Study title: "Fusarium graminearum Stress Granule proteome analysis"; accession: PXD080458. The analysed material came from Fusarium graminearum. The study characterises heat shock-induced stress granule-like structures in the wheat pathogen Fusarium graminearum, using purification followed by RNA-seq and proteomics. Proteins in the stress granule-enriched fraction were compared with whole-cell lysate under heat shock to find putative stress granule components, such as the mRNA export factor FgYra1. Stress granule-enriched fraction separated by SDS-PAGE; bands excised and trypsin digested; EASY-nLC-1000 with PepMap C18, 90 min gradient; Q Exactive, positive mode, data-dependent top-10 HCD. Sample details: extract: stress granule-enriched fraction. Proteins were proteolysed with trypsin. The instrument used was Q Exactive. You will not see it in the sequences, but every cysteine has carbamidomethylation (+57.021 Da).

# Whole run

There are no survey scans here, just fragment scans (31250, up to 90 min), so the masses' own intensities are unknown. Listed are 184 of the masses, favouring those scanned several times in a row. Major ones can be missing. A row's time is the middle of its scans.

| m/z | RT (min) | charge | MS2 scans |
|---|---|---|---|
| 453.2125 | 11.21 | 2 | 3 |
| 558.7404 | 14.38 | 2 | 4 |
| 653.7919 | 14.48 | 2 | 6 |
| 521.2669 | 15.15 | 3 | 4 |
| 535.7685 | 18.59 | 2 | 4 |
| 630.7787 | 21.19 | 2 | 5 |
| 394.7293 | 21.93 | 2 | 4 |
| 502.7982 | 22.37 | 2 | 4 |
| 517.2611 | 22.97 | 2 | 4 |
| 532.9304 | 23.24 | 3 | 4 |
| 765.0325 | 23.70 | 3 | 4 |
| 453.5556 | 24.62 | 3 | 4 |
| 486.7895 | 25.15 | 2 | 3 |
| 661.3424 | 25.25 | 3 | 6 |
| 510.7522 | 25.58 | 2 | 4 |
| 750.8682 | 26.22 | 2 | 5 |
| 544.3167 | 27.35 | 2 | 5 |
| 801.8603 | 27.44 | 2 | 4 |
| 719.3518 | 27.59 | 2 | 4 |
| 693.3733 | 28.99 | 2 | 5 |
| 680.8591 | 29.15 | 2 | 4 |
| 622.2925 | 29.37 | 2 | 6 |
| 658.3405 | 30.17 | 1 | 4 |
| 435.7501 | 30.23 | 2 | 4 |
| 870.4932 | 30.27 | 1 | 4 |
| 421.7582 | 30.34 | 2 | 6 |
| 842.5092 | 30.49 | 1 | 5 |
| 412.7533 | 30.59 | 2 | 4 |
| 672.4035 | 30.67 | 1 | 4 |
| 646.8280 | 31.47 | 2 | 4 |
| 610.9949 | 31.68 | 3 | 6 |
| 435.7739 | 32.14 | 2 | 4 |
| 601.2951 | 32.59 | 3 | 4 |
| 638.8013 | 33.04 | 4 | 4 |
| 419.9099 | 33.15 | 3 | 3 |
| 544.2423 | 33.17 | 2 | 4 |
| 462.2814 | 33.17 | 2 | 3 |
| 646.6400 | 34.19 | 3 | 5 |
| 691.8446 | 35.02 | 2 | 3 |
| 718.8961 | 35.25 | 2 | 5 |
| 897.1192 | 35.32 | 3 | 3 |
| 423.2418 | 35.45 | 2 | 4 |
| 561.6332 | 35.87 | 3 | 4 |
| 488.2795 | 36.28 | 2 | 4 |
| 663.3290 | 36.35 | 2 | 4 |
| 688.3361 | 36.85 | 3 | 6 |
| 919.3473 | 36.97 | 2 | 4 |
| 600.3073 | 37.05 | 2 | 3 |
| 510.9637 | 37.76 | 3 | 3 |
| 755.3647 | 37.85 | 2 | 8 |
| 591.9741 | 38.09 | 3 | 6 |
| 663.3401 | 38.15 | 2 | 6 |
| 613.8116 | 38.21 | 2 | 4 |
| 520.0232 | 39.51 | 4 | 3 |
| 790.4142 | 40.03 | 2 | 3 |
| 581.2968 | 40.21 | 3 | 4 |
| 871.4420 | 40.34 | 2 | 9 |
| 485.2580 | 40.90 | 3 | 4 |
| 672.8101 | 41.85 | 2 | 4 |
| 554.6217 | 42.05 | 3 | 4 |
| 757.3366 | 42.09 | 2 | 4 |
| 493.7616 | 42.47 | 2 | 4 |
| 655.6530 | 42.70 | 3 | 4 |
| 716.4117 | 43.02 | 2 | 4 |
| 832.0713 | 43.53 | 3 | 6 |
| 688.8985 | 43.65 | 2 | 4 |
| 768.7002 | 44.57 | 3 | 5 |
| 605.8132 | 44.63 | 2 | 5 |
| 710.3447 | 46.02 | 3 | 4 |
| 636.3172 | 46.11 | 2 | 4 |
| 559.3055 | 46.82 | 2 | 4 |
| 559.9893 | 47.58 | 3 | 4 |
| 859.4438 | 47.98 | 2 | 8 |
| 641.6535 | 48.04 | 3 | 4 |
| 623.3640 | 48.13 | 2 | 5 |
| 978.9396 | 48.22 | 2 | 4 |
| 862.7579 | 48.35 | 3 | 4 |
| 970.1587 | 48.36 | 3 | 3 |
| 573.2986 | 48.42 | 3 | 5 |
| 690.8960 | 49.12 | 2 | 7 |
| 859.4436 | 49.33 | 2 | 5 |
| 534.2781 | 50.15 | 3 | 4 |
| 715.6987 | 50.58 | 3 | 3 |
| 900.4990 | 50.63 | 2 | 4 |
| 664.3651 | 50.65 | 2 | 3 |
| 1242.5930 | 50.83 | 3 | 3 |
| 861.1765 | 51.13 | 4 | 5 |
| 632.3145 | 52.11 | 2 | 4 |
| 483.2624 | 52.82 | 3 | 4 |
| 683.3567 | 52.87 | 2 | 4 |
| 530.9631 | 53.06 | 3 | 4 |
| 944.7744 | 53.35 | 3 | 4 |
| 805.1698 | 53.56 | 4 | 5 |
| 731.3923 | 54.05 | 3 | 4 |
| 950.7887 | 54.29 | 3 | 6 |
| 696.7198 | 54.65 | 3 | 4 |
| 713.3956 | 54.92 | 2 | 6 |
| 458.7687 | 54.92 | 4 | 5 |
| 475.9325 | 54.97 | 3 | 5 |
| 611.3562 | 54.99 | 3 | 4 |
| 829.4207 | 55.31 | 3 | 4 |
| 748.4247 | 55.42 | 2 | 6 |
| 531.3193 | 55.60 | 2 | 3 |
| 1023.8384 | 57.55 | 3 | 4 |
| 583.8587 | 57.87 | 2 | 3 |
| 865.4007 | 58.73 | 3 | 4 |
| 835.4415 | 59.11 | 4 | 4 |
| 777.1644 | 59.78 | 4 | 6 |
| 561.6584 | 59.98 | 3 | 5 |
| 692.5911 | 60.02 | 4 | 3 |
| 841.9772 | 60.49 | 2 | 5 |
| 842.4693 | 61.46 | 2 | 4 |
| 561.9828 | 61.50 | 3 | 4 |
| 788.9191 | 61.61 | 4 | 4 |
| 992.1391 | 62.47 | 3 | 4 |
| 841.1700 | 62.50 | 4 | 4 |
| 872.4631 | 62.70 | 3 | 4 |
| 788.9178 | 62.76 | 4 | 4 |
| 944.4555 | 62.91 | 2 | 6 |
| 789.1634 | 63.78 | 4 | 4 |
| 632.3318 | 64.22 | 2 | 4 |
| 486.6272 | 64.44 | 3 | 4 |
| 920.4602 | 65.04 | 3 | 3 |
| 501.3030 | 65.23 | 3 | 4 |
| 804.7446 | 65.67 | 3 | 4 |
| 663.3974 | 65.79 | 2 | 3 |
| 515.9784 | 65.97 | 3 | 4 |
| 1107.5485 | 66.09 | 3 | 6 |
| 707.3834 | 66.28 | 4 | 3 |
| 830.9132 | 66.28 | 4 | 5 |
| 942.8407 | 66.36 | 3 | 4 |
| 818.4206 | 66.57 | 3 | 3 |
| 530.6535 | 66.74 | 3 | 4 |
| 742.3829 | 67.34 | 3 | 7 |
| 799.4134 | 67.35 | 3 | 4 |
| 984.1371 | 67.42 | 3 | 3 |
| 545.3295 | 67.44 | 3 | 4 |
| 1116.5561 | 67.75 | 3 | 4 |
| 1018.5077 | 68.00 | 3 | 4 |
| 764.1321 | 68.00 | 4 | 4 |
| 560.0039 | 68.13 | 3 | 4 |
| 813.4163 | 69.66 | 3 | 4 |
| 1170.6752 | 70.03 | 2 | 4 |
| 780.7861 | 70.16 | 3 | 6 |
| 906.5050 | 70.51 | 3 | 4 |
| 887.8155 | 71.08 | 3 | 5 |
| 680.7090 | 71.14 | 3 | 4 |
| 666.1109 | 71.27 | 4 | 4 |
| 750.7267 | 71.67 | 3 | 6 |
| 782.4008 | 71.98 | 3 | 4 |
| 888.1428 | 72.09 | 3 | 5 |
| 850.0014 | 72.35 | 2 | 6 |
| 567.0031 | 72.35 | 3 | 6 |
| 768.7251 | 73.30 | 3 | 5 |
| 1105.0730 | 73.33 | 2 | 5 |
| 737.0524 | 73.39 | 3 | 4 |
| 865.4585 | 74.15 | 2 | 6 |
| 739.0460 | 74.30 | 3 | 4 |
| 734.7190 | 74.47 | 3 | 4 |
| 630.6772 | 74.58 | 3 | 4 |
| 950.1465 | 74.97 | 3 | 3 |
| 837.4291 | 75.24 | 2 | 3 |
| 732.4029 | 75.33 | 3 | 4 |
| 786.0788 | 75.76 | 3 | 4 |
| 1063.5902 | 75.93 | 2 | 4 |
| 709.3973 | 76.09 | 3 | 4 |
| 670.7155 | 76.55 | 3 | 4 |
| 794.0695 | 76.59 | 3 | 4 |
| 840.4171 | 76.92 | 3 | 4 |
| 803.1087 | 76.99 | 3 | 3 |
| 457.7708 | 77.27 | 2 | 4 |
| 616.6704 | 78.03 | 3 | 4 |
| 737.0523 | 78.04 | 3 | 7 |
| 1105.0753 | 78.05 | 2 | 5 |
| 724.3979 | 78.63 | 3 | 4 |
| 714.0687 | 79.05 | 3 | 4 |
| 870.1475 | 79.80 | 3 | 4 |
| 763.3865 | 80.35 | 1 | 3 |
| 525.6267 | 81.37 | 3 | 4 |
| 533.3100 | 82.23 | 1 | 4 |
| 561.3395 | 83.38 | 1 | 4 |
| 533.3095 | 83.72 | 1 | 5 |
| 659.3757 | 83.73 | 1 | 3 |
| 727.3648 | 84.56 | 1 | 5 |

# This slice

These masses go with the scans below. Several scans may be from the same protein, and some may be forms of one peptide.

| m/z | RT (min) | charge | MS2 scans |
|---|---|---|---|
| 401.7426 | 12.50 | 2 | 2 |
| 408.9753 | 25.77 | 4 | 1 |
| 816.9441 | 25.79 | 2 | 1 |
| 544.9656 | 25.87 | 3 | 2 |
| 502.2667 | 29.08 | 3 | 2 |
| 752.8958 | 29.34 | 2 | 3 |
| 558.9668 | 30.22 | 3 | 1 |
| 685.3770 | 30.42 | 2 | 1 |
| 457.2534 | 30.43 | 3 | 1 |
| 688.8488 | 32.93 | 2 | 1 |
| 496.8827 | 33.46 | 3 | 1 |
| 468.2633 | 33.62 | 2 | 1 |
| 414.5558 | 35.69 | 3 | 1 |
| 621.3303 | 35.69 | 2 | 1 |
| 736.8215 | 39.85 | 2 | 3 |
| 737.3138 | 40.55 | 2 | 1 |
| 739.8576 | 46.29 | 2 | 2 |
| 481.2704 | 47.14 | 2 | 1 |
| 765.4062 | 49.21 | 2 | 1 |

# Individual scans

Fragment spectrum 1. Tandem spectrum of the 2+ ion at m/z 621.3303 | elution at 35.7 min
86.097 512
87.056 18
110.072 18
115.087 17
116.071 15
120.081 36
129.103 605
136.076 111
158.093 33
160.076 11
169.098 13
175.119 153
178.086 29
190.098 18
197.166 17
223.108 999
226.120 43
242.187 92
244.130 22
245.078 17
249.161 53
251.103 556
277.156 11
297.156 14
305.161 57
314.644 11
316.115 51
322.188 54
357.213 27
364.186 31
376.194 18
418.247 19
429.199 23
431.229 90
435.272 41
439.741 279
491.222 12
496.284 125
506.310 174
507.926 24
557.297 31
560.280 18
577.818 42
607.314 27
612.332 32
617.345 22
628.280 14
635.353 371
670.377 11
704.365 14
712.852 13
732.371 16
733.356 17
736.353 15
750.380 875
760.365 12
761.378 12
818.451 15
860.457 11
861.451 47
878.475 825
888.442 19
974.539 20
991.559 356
Peak annotations:
mz,ion
86.10,imm. L/I
120.08,imm. F
136.08,imm. Y
158.09,y1-NH3
175.12,y1
223.11,a2
242.19,internal-IK
244.13,internal-KD
245.08,internal-DE
249.16,internal-YI-CO
251.10,b2
277.16,internal-YI
305.16,y2-NH3
316.12,internal-DEA
322.19,y2
357.21,internal-IKD
364.19,b3
418.25,y3-NH3
429.20,internal-DEAL
431.23,y7-NH3 2+
435.27,y3
439.74,y7 2+
496.28,y8 2+
506.31,y4
577.82,y9 2+
607.31,b5
612.33,parent-H2O 2+
617.35,y5-H2O
635.35,y5
732.37,y6-H2O
733.36,y6-NH3
736.35,b6
750.38,y6
860.46,y7-H2O
861.45,y7-NH3
878.48,y7
974.54,y8-NH3
991.56,y8
Leading candidate: SYIKDEALFR
ID confidence: secure
Could also be: none

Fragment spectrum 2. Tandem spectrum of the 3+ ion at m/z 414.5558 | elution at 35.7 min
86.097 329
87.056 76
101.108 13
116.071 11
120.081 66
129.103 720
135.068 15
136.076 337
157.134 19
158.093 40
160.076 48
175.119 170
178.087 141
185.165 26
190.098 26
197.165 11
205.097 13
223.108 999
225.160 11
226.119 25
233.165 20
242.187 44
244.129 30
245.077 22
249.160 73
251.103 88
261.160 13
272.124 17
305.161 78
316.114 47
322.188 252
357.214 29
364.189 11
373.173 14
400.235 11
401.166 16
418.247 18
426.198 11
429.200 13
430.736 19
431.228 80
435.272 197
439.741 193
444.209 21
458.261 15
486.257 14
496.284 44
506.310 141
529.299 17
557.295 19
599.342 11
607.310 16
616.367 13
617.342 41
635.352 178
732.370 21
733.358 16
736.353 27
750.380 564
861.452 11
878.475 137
Same neutral mass as scan 1, at another charge and at about the same time. Recurring here: that scan's y2, y3, y4, y5, y6, y7, y7 2+ and y8 2+.
Peak annotations:
mz,ion
86.10,imm. L/I
101.11,imm. K
120.08,imm. F
136.08,imm. Y
158.09,y1-NH3
175.12,y1
223.11,a2
233.17,internal-LF-CO
242.19,internal-IK
244.13,internal-KD
245.08,internal-DE
251.10,b2
261.16,internal-LF
305.16,y2-NH3
316.11,internal-DEA
322.19,y2
357.21,internal-IKD
364.19,b3
373.17,internal-KDE
418.25,y3-NH3
429.20,internal-DEAL
430.74,y7-H2O 2+
431.23,y7-NH3 2+
435.27,y3
439.74,y7 2+
444.21,internal-KDEA
486.26,internal-IKDE
496.28,y8 2+
506.31,y4
607.31,b5
617.34,y5-H2O
635.35,y5
732.37,y6-H2O
733.36,y6-NH3
736.35,b6
750.38,y6
861.45,y7-NH3
878.48,y7
Leading candidate: SYIKDEALFR
ID confidence: secure
Could also be: none

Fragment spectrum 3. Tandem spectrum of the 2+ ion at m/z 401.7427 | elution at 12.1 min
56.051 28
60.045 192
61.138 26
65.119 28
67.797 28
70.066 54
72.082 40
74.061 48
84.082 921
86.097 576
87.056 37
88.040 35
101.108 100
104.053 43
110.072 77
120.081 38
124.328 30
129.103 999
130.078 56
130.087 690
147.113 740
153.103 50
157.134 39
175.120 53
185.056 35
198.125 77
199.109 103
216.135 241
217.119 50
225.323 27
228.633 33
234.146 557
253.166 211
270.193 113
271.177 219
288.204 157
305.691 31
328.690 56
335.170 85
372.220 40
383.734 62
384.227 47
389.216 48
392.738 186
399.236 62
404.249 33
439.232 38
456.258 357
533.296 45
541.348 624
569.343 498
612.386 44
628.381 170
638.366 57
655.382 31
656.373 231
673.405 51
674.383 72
Peak annotations:
mz,ion
60.05,imm. S
84.08,imm. K-NH3
86.10,imm. L/I
101.11,imm. K
129.10,y1-H2O
130.09,y1-NH3
147.11,y1
216.14,y2-H2O
217.12,y2-NH3
228.63,b4 2+
234.15,y2
253.17,b2-NH3
270.19,b2
328.69,b6 2+
392.74,parent-H2O 2+
399.24,b3
404.25,y4
439.23,b4-NH3
456.26,b4
533.30,y5
541.35,a5
569.34,b5
628.38,a6
638.37,b6-H2O
656.37,b6
Leading candidate: LREGISK
ID confidence: secure
Could also be: none

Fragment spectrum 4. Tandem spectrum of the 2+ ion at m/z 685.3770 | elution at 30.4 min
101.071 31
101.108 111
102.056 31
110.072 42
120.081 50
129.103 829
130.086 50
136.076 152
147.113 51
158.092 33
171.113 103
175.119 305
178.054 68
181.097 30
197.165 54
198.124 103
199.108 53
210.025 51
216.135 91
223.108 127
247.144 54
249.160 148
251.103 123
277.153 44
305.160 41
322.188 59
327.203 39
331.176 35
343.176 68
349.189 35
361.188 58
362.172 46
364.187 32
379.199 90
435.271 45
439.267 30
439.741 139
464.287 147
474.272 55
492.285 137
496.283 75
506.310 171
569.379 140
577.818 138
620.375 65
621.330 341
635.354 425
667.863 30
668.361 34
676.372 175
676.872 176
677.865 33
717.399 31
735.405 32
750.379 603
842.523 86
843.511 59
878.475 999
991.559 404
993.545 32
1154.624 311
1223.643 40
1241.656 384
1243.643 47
Against scan 1, the neutral mass is about 128.09 Da heavier. The peaks in common include scan 1's y4, y5, y6, y7, y7 2+, y8, y8 2+ and y9 2+. Shifted by that mass: that scan's b2 to 379.20 (b3 here), b3 to 492.29 (b4 here), b5 to 735.41 (b6 here).
Peak annotations:
mz,ion
101.11,a1
102.06,imm. E
120.08,imm. F
136.08,imm. Y
158.09,y1-NH3
175.12,y1
198.12,b2-H2O
199.11,b2-NH3
216.14,b2
223.11,internal-SY-CO
249.16,internal-YI-CO
251.10,internal-SY
277.15,internal-YI
305.16,y2-NH3
322.19,y2
361.19,b3-H2O
362.17,b3-NH3
364.19,internal-SYI
379.20,b3
435.27,y3
439.74,y7 2+
464.29,a4
474.27,b4-H2O
492.29,b4
496.28,y8 2+
506.31,y4
577.82,y9 2+
620.38,b5
621.33,y10 2+
635.35,y5
676.37,parent-H2O 2+
676.87,parent-NH3 2+
717.40,b6-H2O
735.41,b6
750.38,y6
878.48,y7
991.56,y8
1154.62,y9
1223.64,y10-H2O
1241.66,y10
Leading candidate: KSYIKDEALFR
ID confidence: secure
Could also be: none

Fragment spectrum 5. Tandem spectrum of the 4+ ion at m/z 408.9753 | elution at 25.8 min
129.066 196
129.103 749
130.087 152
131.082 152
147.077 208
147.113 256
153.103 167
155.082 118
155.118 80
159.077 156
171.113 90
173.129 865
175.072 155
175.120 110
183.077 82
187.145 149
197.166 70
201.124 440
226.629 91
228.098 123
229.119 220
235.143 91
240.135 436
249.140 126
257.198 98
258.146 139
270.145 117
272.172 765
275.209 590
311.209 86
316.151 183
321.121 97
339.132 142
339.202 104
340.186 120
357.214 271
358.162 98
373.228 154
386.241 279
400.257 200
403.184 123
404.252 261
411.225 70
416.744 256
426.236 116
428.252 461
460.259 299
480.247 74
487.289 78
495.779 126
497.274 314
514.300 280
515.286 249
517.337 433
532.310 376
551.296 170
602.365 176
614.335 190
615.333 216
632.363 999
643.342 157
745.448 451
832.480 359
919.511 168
Peak annotations:
mz,ion
129.10,y1-H2O
130.09,y1-NH3
131.08,internal-AS-CO
147.08,internal-SS-CO
147.11,y1
159.08,internal-AS
173.13,internal-SL-CO
175.07,internal-SS
201.12,internal-SL
229.12,internal-LD
249.14,b5-H2O 2+
257.20,y2-H2O
258.15,b5 2+
275.21,y2
316.15,internal-SLD
339.20,b3-H2O
340.19,b3-NH3
357.21,b3
358.16,internal-DIE
373.23,y6 2+
386.24,y3-H2O
400.26,a4
403.18,internal-SSLD
404.25,y3
411.23,b4-NH3
416.74,y7 2+
428.25,b4
460.26,y8 2+
487.29,a5
495.78,y9 2+
497.27,b5-H2O
515.29,b5
517.34,y4
551.30,y10-NH3 2+
632.36,y5
643.34,b6
745.45,y6
832.48,y7
919.51,y8
Leading candidate: KLDASQASSLDIEKK
ID confidence: secure
Could also be: none

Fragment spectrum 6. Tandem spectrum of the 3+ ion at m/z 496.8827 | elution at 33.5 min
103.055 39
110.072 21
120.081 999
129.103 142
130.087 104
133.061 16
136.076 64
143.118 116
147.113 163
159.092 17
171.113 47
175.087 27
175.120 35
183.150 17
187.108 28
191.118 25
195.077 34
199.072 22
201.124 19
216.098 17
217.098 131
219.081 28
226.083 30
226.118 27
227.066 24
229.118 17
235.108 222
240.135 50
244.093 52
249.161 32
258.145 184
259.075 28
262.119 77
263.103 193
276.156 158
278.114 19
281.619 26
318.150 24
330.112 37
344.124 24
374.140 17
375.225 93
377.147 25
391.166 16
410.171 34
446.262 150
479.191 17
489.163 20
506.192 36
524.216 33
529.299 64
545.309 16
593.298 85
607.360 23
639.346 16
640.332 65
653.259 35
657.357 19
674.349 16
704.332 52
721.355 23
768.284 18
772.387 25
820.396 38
Peak annotations:
mz,ion
120.08,imm. F
129.10,y1-H2O
130.09,y1-NH3
143.12,internal-AV-CO
147.11,y1
171.11,internal-AV
201.12,internal-VE-CO
216.10,internal-NE-CO
219.08,internal-M(ox)A
226.08,internal-NE-H2O
229.12,internal-VE
235.11,a2
244.09,internal-NE
258.15,y2-H2O
262.12,internal-FN
263.10,b2
276.16,y2
318.15,internal-M(ox)AV
375.23,y3
377.15,internal-DFN
410.17,b3
446.26,y4
506.19,internal-DFNE
524.22,b4
529.30,y5-CH4SO
593.30,y5
653.26,b5
657.36,y6-CH4SO
704.33,y6-NH3
721.36,y6
768.28,b6
772.39,y7-CH4SO
Leading candidate: FDFNEDQM(ox)AVEK
ID confidence: secure
Could also be: none

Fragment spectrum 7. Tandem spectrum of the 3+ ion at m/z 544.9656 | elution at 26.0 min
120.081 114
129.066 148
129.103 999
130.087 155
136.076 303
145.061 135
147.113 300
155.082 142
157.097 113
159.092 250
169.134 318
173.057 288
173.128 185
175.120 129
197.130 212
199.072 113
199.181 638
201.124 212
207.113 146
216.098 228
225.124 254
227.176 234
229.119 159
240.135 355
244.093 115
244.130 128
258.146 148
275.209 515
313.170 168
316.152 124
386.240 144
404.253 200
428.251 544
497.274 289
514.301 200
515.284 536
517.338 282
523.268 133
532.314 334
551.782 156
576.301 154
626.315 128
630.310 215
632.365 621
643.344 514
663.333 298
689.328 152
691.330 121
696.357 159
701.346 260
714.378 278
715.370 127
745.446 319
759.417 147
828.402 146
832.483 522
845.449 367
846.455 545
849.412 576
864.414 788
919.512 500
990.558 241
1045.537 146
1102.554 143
Same neutral mass as scan 5, at another charge and at about the same time. Recurring here: scan 5's y1, y2, y3, y4, y5, y6, y7 and y8.
Peak annotations:
mz,ion
129.10,y1-H2O
130.09,y1-NH3
147.11,y1
258.15,b5 2+
275.21,y2
313.17,b6-H2O 2+
316.15,internal-SLD
386.24,y3-H2O
404.25,y3
428.25,b4
497.27,b5-H2O
515.28,b5
517.34,y4
626.32,b6-NH3
632.37,y5
643.34,b6
696.36,y13 2+
714.38,b7
745.45,y6
832.48,y7
919.51,y8
990.56,y9
Leading candidate: KLDASQASSLDIEKK
ID confidence: secure
Could also be: none

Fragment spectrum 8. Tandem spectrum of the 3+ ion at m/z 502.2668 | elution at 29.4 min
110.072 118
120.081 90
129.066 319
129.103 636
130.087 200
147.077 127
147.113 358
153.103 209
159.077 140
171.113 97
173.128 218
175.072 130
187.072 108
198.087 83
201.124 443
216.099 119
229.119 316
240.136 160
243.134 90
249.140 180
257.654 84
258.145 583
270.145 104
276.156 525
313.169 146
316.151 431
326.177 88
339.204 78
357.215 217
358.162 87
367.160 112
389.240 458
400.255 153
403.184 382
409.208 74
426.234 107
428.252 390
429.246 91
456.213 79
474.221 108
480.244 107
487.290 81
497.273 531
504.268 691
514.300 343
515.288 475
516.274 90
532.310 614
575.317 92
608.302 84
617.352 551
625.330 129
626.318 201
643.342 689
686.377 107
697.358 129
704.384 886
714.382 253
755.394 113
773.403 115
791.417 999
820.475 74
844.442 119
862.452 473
Compared with scan 5, the neutral mass is about 128.09 Da lighter. The peaks in common include scan 5's b3, b4, b5, b5 2+, b6 and y1. Moved by the same mass: scan 5's y3 to 276.16 (y2 here), y4 to 389.24 (y3 here), y5 to 504.27 (y4 here), y6 to 617.35 (y5 here), y7 to 704.38 (y6 here).
Peak annotations:
mz,ion
129.10,y1-H2O
130.09,y1-NH3
147.08,internal-SS-CO
147.11,y1
159.08,internal-AS
173.13,internal-SL-CO
175.07,internal-SS
187.07,internal-DA
198.09,internal-SQ-H2O
201.12,internal-SL
216.10,internal-SQ
229.12,internal-LD
243.13,internal-IE
249.14,b5-H2O 2+
258.15,b5 2+
276.16,y2
313.17,b6-H2O 2+
316.15,internal-SLD
339.20,b3-H2O
357.22,b3
358.16,internal-DIE
389.24,y3
400.26,a4
403.18,internal-SSLD
428.25,b4
487.29,a5
497.27,b5-H2O
504.27,y4
515.29,b5
617.35,y5
625.33,b6-H2O
626.32,b6-NH3
643.34,b6
686.38,y6-H2O
697.36,b7-NH3
704.38,y6
714.38,b7
773.40,y7-H2O
791.42,y7
844.44,y8-H2O
862.45,y8
Leading candidate: KLDASQASSLDIEK
ID confidence: secure
Could also be: none

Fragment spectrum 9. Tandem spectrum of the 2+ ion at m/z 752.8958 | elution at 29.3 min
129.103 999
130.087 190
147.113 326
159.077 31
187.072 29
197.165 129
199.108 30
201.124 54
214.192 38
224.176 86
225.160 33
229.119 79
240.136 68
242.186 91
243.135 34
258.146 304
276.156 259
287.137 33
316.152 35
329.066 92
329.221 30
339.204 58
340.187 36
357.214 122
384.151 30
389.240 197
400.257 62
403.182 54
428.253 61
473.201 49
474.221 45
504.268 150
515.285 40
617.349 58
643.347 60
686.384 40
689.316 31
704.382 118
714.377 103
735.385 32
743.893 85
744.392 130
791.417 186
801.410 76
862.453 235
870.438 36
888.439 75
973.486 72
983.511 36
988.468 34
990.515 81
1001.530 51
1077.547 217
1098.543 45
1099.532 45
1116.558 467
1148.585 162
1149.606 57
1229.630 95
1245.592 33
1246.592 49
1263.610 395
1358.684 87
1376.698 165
Same neutral mass as scan 8, at another charge and at about the same time. The peaks in common include scan 8's y1, y2, y3, y4, y5, y6, y7 and y8.
Peak annotations:
mz,ion
129.10,y1-H2O
130.09,y1-NH3
147.11,y1
159.08,internal-AS
187.07,internal-DA
201.12,internal-SL
214.19,a2
224.18,b2-H2O
225.16,b2-NH3
229.12,internal-LD
242.19,b2
243.14,internal-IE
258.15,y2-H2O
276.16,y2
287.14,internal-ASQ
316.15,internal-SLD
329.22,a3
339.20,b3-H2O
340.19,b3-NH3
357.21,b3
389.24,y3
400.26,a4
403.18,internal-SSLD
428.25,b4
504.27,y4
515.29,b5
617.35,y5
643.35,b6
686.38,a7
704.38,y6
714.38,b7
743.89,parent-H2O 2+
744.39,parent-NH3 2+
791.42,y7
801.41,b8
862.45,y8
870.44,b9-H2O
888.44,b9
973.49,y9-NH3
983.51,b10-H2O
990.52,y9
1001.53,b10
1077.55,y10
1098.54,b11-H2O
1099.53,b11-NH3
1116.56,b11
1148.59,y11
1229.63,b12
1245.59,y12-H2O
1246.59,y12-NH3
1263.61,y12
1358.68,b13
1376.70,y13
Leading candidate: KLDASQASSLDIEK
ID confidence: secure
Could also be: none

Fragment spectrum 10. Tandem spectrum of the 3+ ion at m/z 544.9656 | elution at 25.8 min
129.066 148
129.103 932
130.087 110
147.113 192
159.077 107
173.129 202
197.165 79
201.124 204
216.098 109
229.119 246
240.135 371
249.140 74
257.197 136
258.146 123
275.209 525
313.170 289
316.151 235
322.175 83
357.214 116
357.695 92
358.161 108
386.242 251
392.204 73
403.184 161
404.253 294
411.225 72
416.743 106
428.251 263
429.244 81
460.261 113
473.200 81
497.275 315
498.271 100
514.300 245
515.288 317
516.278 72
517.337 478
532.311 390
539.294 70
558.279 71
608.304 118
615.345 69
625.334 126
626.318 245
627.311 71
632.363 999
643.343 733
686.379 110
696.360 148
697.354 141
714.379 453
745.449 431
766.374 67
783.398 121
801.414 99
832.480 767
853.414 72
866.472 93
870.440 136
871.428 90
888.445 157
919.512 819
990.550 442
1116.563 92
The same precursor as scan 7 and at about the same time. The peaks in common include scan 7's y3, y4, y5, y6, y7, y8, y9 and y13 2+.
Peak annotations:
mz,ion
129.10,y1-H2O
130.09,y1-NH3
147.11,y1
159.08,internal-AS
173.13,internal-SL-CO
201.12,internal-SL
216.10,internal-SQ
229.12,internal-LD
249.14,b5-H2O 2+
257.20,y2-H2O
258.15,b5 2+
275.21,y2
313.17,b6-H2O 2+
316.15,internal-SLD
322.18,b6 2+
357.21,b3
357.70,b7 2+
358.16,internal-DIE
386.24,y3-H2O
392.20,b8-H2O 2+
403.18,internal-SSLD
404.25,y3
411.23,b4-NH3
416.74,y7 2+
428.25,b4
460.26,y8 2+
497.28,b5-H2O
515.29,b5
517.34,y4
539.29,parent-NH3 3+
615.35,a6
625.33,b6-H2O
626.32,b6-NH3
632.36,y5
643.34,b6
696.36,y13 2+
697.35,b7-NH3
714.38,b7
745.45,y6
783.40,b8-H2O
801.41,b8
832.48,y7
870.44,b9-H2O
888.45,b9
919.51,y8
990.55,y9
1116.56,b11
Leading candidate: KLDASQASSLDIEKK
ID confidence: secure
Could also be: none

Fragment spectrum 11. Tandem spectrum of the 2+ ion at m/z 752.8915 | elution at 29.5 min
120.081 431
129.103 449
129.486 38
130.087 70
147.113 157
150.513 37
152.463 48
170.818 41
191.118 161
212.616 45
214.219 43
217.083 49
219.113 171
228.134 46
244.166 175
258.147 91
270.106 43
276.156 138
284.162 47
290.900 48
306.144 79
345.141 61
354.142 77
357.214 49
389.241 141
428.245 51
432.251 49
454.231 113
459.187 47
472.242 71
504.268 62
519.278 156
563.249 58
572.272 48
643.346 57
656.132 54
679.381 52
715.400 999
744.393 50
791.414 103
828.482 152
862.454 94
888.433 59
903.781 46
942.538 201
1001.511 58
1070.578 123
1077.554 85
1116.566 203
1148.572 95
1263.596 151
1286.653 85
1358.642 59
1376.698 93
The same precursor as scan 9 and at about the same time. Shared peaks include scan 9's y3, y4, y7, y8, y10, y11, y12 and y13.
Peak annotations:
mz,ion
129.10,y1-H2O
130.09,y1-NH3
147.11,y1
258.15,y2-H2O
276.16,y2
357.21,b3
389.24,y3
428.25,b4
504.27,y4
643.35,b6
744.39,parent-NH3 2+
791.41,y7
862.45,y8
888.43,b9
1001.51,b10
1077.55,y10
1116.57,b11
1148.57,y11
1263.60,y12
1376.70,y13
Leading candidate: KLDASQASSLDIEK
ID confidence: probable
Could also be: none

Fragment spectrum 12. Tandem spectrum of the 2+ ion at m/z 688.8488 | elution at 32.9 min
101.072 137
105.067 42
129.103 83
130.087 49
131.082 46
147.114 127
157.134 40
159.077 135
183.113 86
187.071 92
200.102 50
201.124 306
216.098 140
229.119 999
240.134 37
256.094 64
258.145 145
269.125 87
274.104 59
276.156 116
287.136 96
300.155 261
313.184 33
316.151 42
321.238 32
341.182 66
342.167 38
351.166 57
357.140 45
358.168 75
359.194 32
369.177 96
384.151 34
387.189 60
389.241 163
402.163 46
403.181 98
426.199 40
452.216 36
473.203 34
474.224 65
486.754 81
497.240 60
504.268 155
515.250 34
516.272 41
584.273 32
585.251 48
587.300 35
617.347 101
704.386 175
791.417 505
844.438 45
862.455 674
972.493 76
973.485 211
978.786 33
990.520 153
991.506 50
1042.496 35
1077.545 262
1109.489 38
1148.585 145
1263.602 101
Relative to scan 11, this peptide measures about 128.09 Da lighter. Recurring here: scan 11's y2, y3, y4, y7, y8, y10, y11 and y12. Moved by the same mass: that scan's b4 to 300.16 (b3 here), b6 to 515.25 (b5 here).
Peak annotations:
mz,ion
101.07,imm. Q
129.10,y1-H2O
130.09,y1-NH3
131.08,internal-AS-CO
147.11,y1
159.08,internal-AS
187.07,internal-DA
200.10,internal-QA
201.12,a2
216.10,internal-SQ
229.12,b2
256.09,internal-DAS-H2O
258.15,y2-H2O
269.13,internal-ASQ-H2O
274.10,internal-DAS
276.16,y2
287.14,internal-ASQ
300.16,b3
316.15,internal-SLD
359.19,a4
369.18,b4-H2O
387.19,b4
389.24,y3
402.16,internal-DASQ
403.18,internal-SSLD
486.75,y9-H2O 2+
497.24,b5-H2O
504.27,y4
515.25,b5
617.35,y5
704.39,y6
791.42,y7
844.44,y8-H2O
862.46,y8
973.49,y9-NH3
990.52,y9
1077.55,y10
1148.59,y11
1263.60,y12
Leading candidate: LDASQASSLDIEK
ID confidence: secure
Could also be: none

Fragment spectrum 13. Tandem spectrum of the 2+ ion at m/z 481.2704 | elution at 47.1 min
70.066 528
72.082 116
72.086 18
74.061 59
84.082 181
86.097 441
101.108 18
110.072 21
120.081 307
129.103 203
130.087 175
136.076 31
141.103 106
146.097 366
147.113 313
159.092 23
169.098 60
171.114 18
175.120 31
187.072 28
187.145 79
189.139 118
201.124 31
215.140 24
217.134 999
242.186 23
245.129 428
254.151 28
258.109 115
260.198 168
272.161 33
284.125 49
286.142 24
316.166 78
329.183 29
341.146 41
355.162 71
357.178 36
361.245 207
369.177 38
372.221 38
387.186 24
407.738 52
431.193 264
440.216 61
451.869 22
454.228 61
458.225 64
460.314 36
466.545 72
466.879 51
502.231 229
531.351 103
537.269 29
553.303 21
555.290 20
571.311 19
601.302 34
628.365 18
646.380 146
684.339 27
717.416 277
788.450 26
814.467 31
Peak annotations:
mz,ion
72.08,imm. V
74.06,imm. T
84.08,imm. K-NH3
86.10,imm. L/I
101.11,imm. K
120.08,imm. F
129.10,y1-H2O
130.09,y1-NH3
146.10,a1
147.11,y1
171.11,internal-AV
187.07,internal-AD
187.15,internal-TL-CO
201.12,internal-VT
215.14,internal-TL
217.13,a2
242.19,y2-H2O
245.13,b2
254.15,internal-AVT-H2O
258.11,internal-AAD
260.20,y2
272.16,internal-AVT
286.14,internal-DAV
316.17,b3
357.18,internal-ADAV
361.25,y3
387.19,internal-DAVT
431.19,b4
460.31,y4
502.23,b5
531.35,y5
601.30,b6
628.37,y6-H2O
646.38,y6
684.34,b7-H2O
717.42,y7
788.45,y8
Leading candidate: (+26)-FAADAVTLK
ID confidence: probable
Could also be: none

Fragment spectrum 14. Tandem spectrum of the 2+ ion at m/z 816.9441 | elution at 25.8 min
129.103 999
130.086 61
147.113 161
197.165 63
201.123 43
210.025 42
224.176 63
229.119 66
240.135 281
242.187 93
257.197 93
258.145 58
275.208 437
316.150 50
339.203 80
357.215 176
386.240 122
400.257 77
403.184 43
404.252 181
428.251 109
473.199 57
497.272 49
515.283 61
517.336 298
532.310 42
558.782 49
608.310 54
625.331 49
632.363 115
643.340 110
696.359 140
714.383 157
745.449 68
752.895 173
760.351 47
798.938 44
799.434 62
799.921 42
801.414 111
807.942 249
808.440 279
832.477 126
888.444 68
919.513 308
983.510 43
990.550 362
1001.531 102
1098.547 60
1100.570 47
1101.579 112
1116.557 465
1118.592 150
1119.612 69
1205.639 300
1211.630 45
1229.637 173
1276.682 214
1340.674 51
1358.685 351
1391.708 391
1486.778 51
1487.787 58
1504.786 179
The same neutral mass as scan 7, in a different charge state and at about the same time. The peaks in common include scan 7's y3, y4, y5, y6, y7, y8, y9 and y13 2+.
Peak annotations:
mz,ion
129.10,y1-H2O
130.09,y1-NH3
147.11,y1
201.12,internal-SL
224.18,b2-H2O
229.12,internal-LD
240.14,internal-EK-H2O
242.19,b2
257.20,y2-H2O
258.15,internal-EK
275.21,y2
316.15,internal-SLD
339.20,b3-H2O
357.22,b3
386.24,y3-H2O
400.26,a4
403.18,internal-SSLD
404.25,y3
428.25,b4
497.27,b5-H2O
515.28,b5
517.34,y4
558.78,b11 2+
625.33,b6-H2O
632.36,y5
643.34,b6
696.36,y13 2+
714.38,b7
745.45,y6
752.90,y14 2+
801.41,b8
807.94,parent-H2O 2+
808.44,parent-NH3 2+
832.48,y7
888.44,b9
919.51,y8
983.51,b10-H2O
990.55,y9
1001.53,b10
1098.55,b11-H2O
1101.58,y10-NH3
1116.56,b11
1205.64,y11
1211.63,b12-H2O
1229.64,b12
1276.68,y12
1340.67,b13-H2O
1358.69,b13
1391.71,y13
1486.78,b14
1487.79,b14 M+1
1504.79,y14
Leading candidate: KLDASQASSLDIEKK
ID confidence: secure
Could also be: none

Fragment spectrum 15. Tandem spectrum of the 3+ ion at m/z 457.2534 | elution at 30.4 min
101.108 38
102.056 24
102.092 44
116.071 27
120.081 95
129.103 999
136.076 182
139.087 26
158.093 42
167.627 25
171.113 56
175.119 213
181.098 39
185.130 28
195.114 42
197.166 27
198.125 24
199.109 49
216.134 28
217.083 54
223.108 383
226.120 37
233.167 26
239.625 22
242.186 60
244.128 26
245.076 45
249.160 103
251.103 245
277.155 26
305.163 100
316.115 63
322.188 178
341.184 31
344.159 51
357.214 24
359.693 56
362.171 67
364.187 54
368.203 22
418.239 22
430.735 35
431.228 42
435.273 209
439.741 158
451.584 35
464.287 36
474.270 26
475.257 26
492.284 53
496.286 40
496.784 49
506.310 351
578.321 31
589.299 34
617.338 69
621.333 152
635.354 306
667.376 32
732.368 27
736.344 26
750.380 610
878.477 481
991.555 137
The same neutral mass as scan 4, in a different charge state and at about the same time. The peaks in common include that scan's y4, y5, y6, y7, y7 2+, y8, y8 2+ and y10 2+.
Peak annotations:
mz,ion
101.11,a1
102.06,imm. E
120.08,imm. F
136.08,imm. Y
158.09,y1-NH3
175.12,y1
181.10,b3-H2O 2+
185.13,internal-AL
198.13,b2-H2O
199.11,b2-NH3
216.13,b2
217.08,internal-DE-CO
223.11,internal-SY-CO
242.19,internal-IK
244.13,internal-KD
245.08,internal-DE
249.16,internal-YI-CO
251.10,internal-SY
277.16,internal-YI
305.16,y2-NH3
316.12,internal-DEA
322.19,y2
357.21,internal-IKD
359.69,b6-NH3 2+
362.17,b3-NH3
364.19,internal-SYI
368.20,b6 2+
430.74,y7-H2O 2+
431.23,y7-NH3 2+
435.27,y3
439.74,y7 2+
451.58,parent-NH3 3+
464.29,a4
474.27,b4-H2O
475.26,b4-NH3
492.28,b4
496.29,y8 2+
496.78,y8 2+ M+1
506.31,y4
617.34,y5-H2O
621.33,y10 2+
635.35,y5
732.37,y6-H2O
750.38,y6
878.48,y7
991.56,y8
Leading candidate: KSYIKDEALFR
ID confidence: secure
Could also be: none

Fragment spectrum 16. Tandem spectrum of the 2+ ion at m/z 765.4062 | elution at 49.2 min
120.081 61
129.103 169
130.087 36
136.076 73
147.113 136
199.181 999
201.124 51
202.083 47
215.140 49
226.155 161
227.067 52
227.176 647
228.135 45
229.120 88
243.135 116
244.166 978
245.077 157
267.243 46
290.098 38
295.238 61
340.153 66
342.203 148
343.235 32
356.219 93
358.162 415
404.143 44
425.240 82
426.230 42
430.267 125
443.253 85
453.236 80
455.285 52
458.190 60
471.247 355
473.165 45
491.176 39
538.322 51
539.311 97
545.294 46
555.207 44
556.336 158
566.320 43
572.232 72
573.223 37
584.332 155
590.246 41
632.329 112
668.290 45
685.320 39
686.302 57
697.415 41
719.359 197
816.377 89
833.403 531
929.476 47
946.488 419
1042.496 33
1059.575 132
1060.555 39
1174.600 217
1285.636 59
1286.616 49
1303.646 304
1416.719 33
Peak annotations:
mz,ion
129.10,y1-H2O
130.09,y1-NH3
147.11,y1
199.18,a2
201.12,internal-DL-CO
202.08,internal-NS
215.14,internal-LE-CO
226.16,y2-H2O
227.07,internal-ED-H2O
227.18,b2
228.14,internal-LN
229.12,internal-DL
243.14,internal-LE
244.17,y2
245.08,internal-ED
290.10,internal-SSD
340.15,internal-LED-H2O
342.20,internal-DLL
343.24,y3
356.22,b3
358.16,internal-LED
404.14,internal-NSSD
430.27,y4
443.25,a4
453.24,b4-H2O
471.25,b4
545.29,y5
556.34,a5
566.32,b5-H2O
584.33,b5
632.33,y6
697.42,b6
719.36,y7
816.38,y8-NH3
833.40,y8
946.49,y9
1059.58,y10
1174.60,y11
1285.64,y12-H2O
1286.62,y12-NH3
1303.65,y12
1416.72,y13
Leading candidate: LLEDLLNSSDSVPK
ID confidence: secure
Could also be: none

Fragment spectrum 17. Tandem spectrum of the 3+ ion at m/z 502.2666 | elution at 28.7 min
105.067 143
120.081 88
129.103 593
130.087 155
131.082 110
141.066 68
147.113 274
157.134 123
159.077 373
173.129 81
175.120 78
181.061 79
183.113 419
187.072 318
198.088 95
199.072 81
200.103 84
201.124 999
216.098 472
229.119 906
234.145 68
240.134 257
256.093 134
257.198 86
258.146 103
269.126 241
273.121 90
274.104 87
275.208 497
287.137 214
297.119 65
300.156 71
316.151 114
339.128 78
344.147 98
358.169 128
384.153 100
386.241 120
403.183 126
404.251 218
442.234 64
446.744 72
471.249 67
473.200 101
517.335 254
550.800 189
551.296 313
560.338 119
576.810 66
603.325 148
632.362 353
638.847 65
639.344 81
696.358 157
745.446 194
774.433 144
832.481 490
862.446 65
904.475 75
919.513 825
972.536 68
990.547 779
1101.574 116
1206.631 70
Relative to scan 5, the neutral mass is about 128.09 Da lighter. Recurring here: scan 5's y1, y2, y3, y4, y5, y6, y7 and y8. Shifted by that mass: scan 5's b3 to 229.12 (b2 here), b4 to 300.16 (b3 here).
Peak annotations:
mz,ion
129.10,y1-H2O
130.09,y1-NH3
131.08,internal-AS-CO
141.07,internal-AS-H2O
147.11,y1
159.08,internal-AS
187.07,internal-DA
198.09,internal-SQ-H2O
200.10,internal-QA
201.12,a2
216.10,internal-SQ
229.12,b2
240.13,internal-EK-H2O
256.09,internal-DAS-H2O
257.20,y2-H2O
258.15,internal-EK
269.13,internal-ASQ-H2O
274.10,internal-DAS
275.21,y2
287.14,internal-ASQ
300.16,b3
316.15,internal-SLD
386.24,y3-H2O
403.18,internal-SSLD
404.25,y3
471.25,internal-LDIE
517.34,y4
550.80,y10-H2O 2+
551.30,y10-NH3 2+
603.33,y11 2+
632.36,y5
638.85,y12 2+
639.34,y12 2+ M+1
696.36,y13 2+
745.45,y6
832.48,y7
919.51,y8
972.54,y9-H2O
990.55,y9
1101.57,y10-NH3
Leading candidate: LDASQASSLDIEKK
ID confidence: secure
Could also be: none

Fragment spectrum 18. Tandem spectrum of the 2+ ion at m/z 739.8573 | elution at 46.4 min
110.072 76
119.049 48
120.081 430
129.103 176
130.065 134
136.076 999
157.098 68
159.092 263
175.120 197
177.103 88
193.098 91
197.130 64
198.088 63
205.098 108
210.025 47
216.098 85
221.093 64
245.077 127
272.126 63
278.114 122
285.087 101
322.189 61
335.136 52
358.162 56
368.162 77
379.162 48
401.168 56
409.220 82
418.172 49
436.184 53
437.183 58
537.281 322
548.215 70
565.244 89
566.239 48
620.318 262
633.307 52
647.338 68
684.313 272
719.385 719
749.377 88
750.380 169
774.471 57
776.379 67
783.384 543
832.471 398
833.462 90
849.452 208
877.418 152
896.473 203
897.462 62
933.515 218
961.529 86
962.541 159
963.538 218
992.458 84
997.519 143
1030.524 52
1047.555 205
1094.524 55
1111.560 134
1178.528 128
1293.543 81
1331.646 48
Peak annotations:
mz,ion
120.08,imm. F
136.08,imm. Y
175.12,y1
177.10,a2
193.10,internal-GY-CO
198.09,internal-NT-H2O
205.10,b2
216.10,internal-NT
221.09,internal-GY
278.11,internal-YN
322.19,y2
335.14,internal-GYN
368.16,b3
379.16,internal-YNT
409.22,y3
436.18,internal-GYNT
537.28,y5
565.24,b5-H2O
620.32,y6-CH4SO
684.31,y6
719.39,y7-CH4SO
783.38,y7
832.47,y8-CH4SO
896.47,y8
933.52,y9-CH4SO
997.52,y9
1094.52,y10-NH3
1111.56,y10
1331.65,y12
Leading candidate: FGYNTIVM(ox)GASFR
ID confidence: secure
Could also be: none

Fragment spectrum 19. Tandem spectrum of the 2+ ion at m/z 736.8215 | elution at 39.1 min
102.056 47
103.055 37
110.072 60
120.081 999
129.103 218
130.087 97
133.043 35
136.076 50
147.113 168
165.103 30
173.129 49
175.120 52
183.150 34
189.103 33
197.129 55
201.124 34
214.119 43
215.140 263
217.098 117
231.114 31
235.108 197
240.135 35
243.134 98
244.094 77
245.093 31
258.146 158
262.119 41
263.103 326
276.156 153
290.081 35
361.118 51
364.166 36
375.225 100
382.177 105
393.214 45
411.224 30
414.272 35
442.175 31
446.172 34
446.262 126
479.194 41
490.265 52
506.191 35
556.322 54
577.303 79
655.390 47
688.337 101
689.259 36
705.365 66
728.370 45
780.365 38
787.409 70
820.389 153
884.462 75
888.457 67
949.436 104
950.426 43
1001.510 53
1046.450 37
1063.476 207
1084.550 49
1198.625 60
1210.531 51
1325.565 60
Compared with scan 6, the neutral mass is about 16.00 Da lighter. Recurring here: scan 6's b2, y1, y2, y3 and y4. Shifted by that mass: that scan's y5 to 577.30, y6 to 705.37.
Peak annotations:
mz,ion
102.06,imm. E
120.08,imm. F
129.10,y1-H2O
130.09,y1-NH3
147.11,y1
235.11,a2
244.09,internal-NE
245.09,b2-H2O
258.15,y2-H2O
262.12,internal-FN
263.10,b2
276.16,y2
375.23,y3
382.18,a3
446.17,internal-DQMA
446.26,y4
506.19,internal-DFNE
577.30,y5
688.34,y6-NH3
705.37,y6
820.39,y7
949.44,y8
1046.45,y9-NH3
1063.48,y9
1325.57,y11
Leading candidate: FDFNEDQMAVEK
ID confidence: secure
Could also be: none

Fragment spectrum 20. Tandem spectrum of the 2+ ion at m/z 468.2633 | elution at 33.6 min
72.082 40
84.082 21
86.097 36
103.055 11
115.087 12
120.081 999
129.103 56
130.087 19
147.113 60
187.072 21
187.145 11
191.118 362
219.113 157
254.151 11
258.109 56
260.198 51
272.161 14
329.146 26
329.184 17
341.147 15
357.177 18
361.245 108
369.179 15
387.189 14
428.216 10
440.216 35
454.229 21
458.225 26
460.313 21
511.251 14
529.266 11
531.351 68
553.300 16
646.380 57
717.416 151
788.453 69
Against scan 13, this peptide measures about 26.01 Da lighter. The peaks in common include that scan's y1, y2, y3, y4, y5, y6, y7 and y8. Shifted by that mass: scan 13's b2 to 219.11.
Peak annotations:
mz,ion
72.08,imm. V
84.08,imm. K-NH3
86.10,imm. L/I
120.08,imm. F
129.10,y1-H2O
130.09,y1-NH3
147.11,y1
187.07,internal-AD
191.12,a2
219.11,b2
254.15,internal-AVT-H2O
258.11,internal-AAD
260.20,y2
272.16,internal-AVT
329.15,internal-AADA
357.18,internal-ADAV
361.25,y3
387.19,internal-DAVT
460.31,y4
531.35,y5
646.38,y6
717.42,y7
788.45,y8
Leading candidate: FAADAVTLK
ID confidence: secure
Could also be: none

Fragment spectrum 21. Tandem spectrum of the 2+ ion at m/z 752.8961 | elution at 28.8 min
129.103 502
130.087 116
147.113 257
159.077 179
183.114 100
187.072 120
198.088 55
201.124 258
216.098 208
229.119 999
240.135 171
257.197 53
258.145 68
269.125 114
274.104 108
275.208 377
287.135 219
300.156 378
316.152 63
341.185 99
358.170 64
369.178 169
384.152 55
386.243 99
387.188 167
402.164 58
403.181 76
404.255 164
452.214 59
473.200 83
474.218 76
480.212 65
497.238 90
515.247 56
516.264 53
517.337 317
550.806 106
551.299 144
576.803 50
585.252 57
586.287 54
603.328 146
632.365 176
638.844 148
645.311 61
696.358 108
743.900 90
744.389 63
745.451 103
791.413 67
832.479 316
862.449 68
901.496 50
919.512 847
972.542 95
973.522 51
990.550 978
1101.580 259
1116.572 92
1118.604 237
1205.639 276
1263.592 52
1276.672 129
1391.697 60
Same neutral mass as scan 17, in a different charge state and at about the same time. The peaks in common include scan 17's y5, y6, y7, y8, y9, y11 2+, y12 2+ and y13 2+.
Peak annotations:
mz,ion
129.10,y1-H2O
130.09,y1-NH3
147.11,y1
159.08,internal-AS
187.07,internal-DA
198.09,internal-SQ-H2O
201.12,a2
216.10,internal-SQ
229.12,b2
240.14,internal-EK-H2O
257.20,y2-H2O
258.15,internal-EK
269.13,internal-ASQ-H2O
274.10,internal-DAS
275.21,y2
287.14,internal-ASQ
300.16,b3
316.15,internal-SLD
369.18,b4-H2O
386.24,y3-H2O
387.19,b4
402.16,internal-DASQ
403.18,internal-SSLD
404.26,y3
497.24,b5-H2O
515.25,b5
517.34,y4
550.81,y10-H2O 2+
551.30,y10-NH3 2+
586.29,b6
603.33,y11 2+
632.37,y5
638.84,y12 2+
696.36,y13 2+
743.90,parent-H2O 2+
744.39,parent-NH3 2+
745.45,y6
832.48,y7
901.50,y8-H2O
919.51,y8
972.54,y9-H2O
973.52,y9-NH3
990.55,y9
1101.58,y10-NH3
1118.60,y10
1205.64,y11
1276.67,y12
1391.70,y13
Leading candidate: LDASQASSLDIEKK
ID confidence: secure
Could also be: none

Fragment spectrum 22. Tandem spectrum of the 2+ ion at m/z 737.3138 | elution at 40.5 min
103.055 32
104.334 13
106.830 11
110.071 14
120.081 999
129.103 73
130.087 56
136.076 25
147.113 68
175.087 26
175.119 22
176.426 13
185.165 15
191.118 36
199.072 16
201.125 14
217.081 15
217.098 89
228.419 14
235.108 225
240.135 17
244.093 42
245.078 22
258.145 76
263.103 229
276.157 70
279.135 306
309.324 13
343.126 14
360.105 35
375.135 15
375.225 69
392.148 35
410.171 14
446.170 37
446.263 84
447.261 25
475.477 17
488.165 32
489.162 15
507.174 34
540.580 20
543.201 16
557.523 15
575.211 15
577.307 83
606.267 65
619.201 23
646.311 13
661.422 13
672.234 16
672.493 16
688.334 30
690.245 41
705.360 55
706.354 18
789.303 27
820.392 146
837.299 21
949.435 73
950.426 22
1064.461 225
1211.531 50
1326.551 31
Compared with scan 19, the neutral mass is about 0.98 Da heavier. Recurring here: scan 19's y1, y2, y3, y4, y5, y6, y7 and y8. Shifted by that mass: that scan's y9 to 1064.46, y11 to 1326.55.
Peak annotations:
mz,ion
120.08,imm. F
129.10,y1-H2O
130.09,y1-NH3
147.11,y1
217.08,internal-N(deam)E-CO
235.11,a2
244.09,internal-DQ
245.08,internal-N(deam)E
258.15,y2-H2O
263.10,b2
276.16,y2
360.11,internal-N(deam)ED
375.14,internal-DQM
375.23,y3
392.15,internal-FN(deam)E
410.17,b3
446.17,internal-DQMA
446.26,y4
488.17,internal-N(deam)EDQ
507.17,internal-DFN(deam)E
577.31,y5
606.27,y10 2+
688.33,y6-NH3
705.36,y6
820.39,y7
949.44,y8
1064.46,y9
1211.53,y10
1326.55,y11
Leading candidate: FDFN(deam)EDQMAVEK
ID confidence: secure
Could also be: none

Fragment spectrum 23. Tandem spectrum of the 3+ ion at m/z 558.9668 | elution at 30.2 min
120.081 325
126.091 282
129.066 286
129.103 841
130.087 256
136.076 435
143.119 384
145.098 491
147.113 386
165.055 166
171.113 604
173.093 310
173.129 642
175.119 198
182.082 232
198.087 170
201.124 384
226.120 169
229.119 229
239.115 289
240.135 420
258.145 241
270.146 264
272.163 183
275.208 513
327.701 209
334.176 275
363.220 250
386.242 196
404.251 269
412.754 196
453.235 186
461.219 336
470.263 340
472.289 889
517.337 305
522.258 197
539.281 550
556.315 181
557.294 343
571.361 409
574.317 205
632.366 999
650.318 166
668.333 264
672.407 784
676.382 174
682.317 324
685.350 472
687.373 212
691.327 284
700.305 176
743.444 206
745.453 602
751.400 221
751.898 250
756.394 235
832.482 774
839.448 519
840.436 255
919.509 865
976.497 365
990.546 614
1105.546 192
Against scan 7, the neutral mass is about 42.00 Da heavier. The peaks in common include scan 7's y2, y3, y4, y5, y6, y7, y8 and y9. Shifted by that mass: scan 7's b4 to 470.26, b5 to 557.29, b6 to 685.35, b7 to 756.39.
Peak annotations:
mz,ion
129.10,y1-H2O
130.09,y1-NH3
143.12,a1
147.11,y1
171.11,b1
173.13,internal-SL-CO
201.12,internal-SL
229.12,internal-LD
240.14,internal-EK-H2O
258.15,internal-EK
270.15,b5-H2O 2+
275.21,y2
334.18,b6-H2O 2+
386.24,y3-H2O
404.25,y3
453.24,b4-NH3
470.26,b4
517.34,y4
539.28,b5-H2O
557.29,b5
632.37,y5
668.33,b6-NH3
685.35,b6
745.45,y6
756.39,b7
832.48,y7
919.51,y8
990.55,y9
Leading candidate: (ac)-KLDASQASSLDIEKK
ID confidence: probable
Could also be: none

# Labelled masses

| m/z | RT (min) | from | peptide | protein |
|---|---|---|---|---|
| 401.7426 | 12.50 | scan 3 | LREGISK | Transaldolase (A0A098DDY0) |
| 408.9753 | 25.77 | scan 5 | KLDASQASSLDIEKK | Transaldolase (A0A098DDY0) |
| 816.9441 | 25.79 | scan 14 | KLDASQASSLDIEKK | Transaldolase (A0A098DDY0) |
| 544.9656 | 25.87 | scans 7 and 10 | KLDASQASSLDIEKK | Transaldolase (A0A098DDY0) |
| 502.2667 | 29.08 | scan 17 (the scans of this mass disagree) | LDASQASSLDIEKK | Transaldolase (A0A098DDY0) |
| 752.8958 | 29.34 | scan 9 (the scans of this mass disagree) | KLDASQASSLDIEK | Transaldolase (A0A098DDY0) |
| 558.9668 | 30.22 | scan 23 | (ac)-KLDASQASSLDIEKK | Transaldolase (A0A098DDY0) |
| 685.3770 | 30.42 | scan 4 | KSYIKDEALFR | Transaldolase (A0A098DDY0) |
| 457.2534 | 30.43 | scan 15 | KSYIKDEALFR | Transaldolase (A0A098DDY0) |
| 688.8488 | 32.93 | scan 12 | LDASQASSLDIEK | Transaldolase (A0A098DDY0) |
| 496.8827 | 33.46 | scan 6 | FDFNEDQM(ox)AVEK | Transaldolase (A0A098DDY0) |
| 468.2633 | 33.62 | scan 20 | FAADAVTLK | Transaldolase (A0A098DDY0) |
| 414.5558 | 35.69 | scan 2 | SYIKDEALFR | Transaldolase (A0A098DDY0) |
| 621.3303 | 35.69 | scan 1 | SYIKDEALFR | Transaldolase (A0A098DDY0) |
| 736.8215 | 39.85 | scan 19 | FDFNEDQMAVEK | Transaldolase (A0A098DDY0) |
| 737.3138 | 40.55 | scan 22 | FDFN(deam)EDQMAVEK | Transaldolase (A0A098DDY0) |
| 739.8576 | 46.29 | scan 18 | FGYNTIVM(ox)GASFR | Transaldolase (A0A098DDY0) |
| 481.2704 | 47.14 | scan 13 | (+26)-FAADAVTLK | Transaldolase (A0A098DDY0) |
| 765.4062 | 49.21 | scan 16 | LLEDLLNSSDSVPK | Transaldolase (A0A098DDY0) |

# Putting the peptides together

- Scans 1, 2, 3, 4, 5, 6, 7, 8, 9, 10, 11, 12, 13, 14, 15, 16, 17, 18, 19, 20, 21, 22 and 23: 11 peptides of Transaldolase (FG08723.1, A0A098DDY0, Gibberella zeae). These scans cover residues 287-299 and 319-385 of its 393 residues.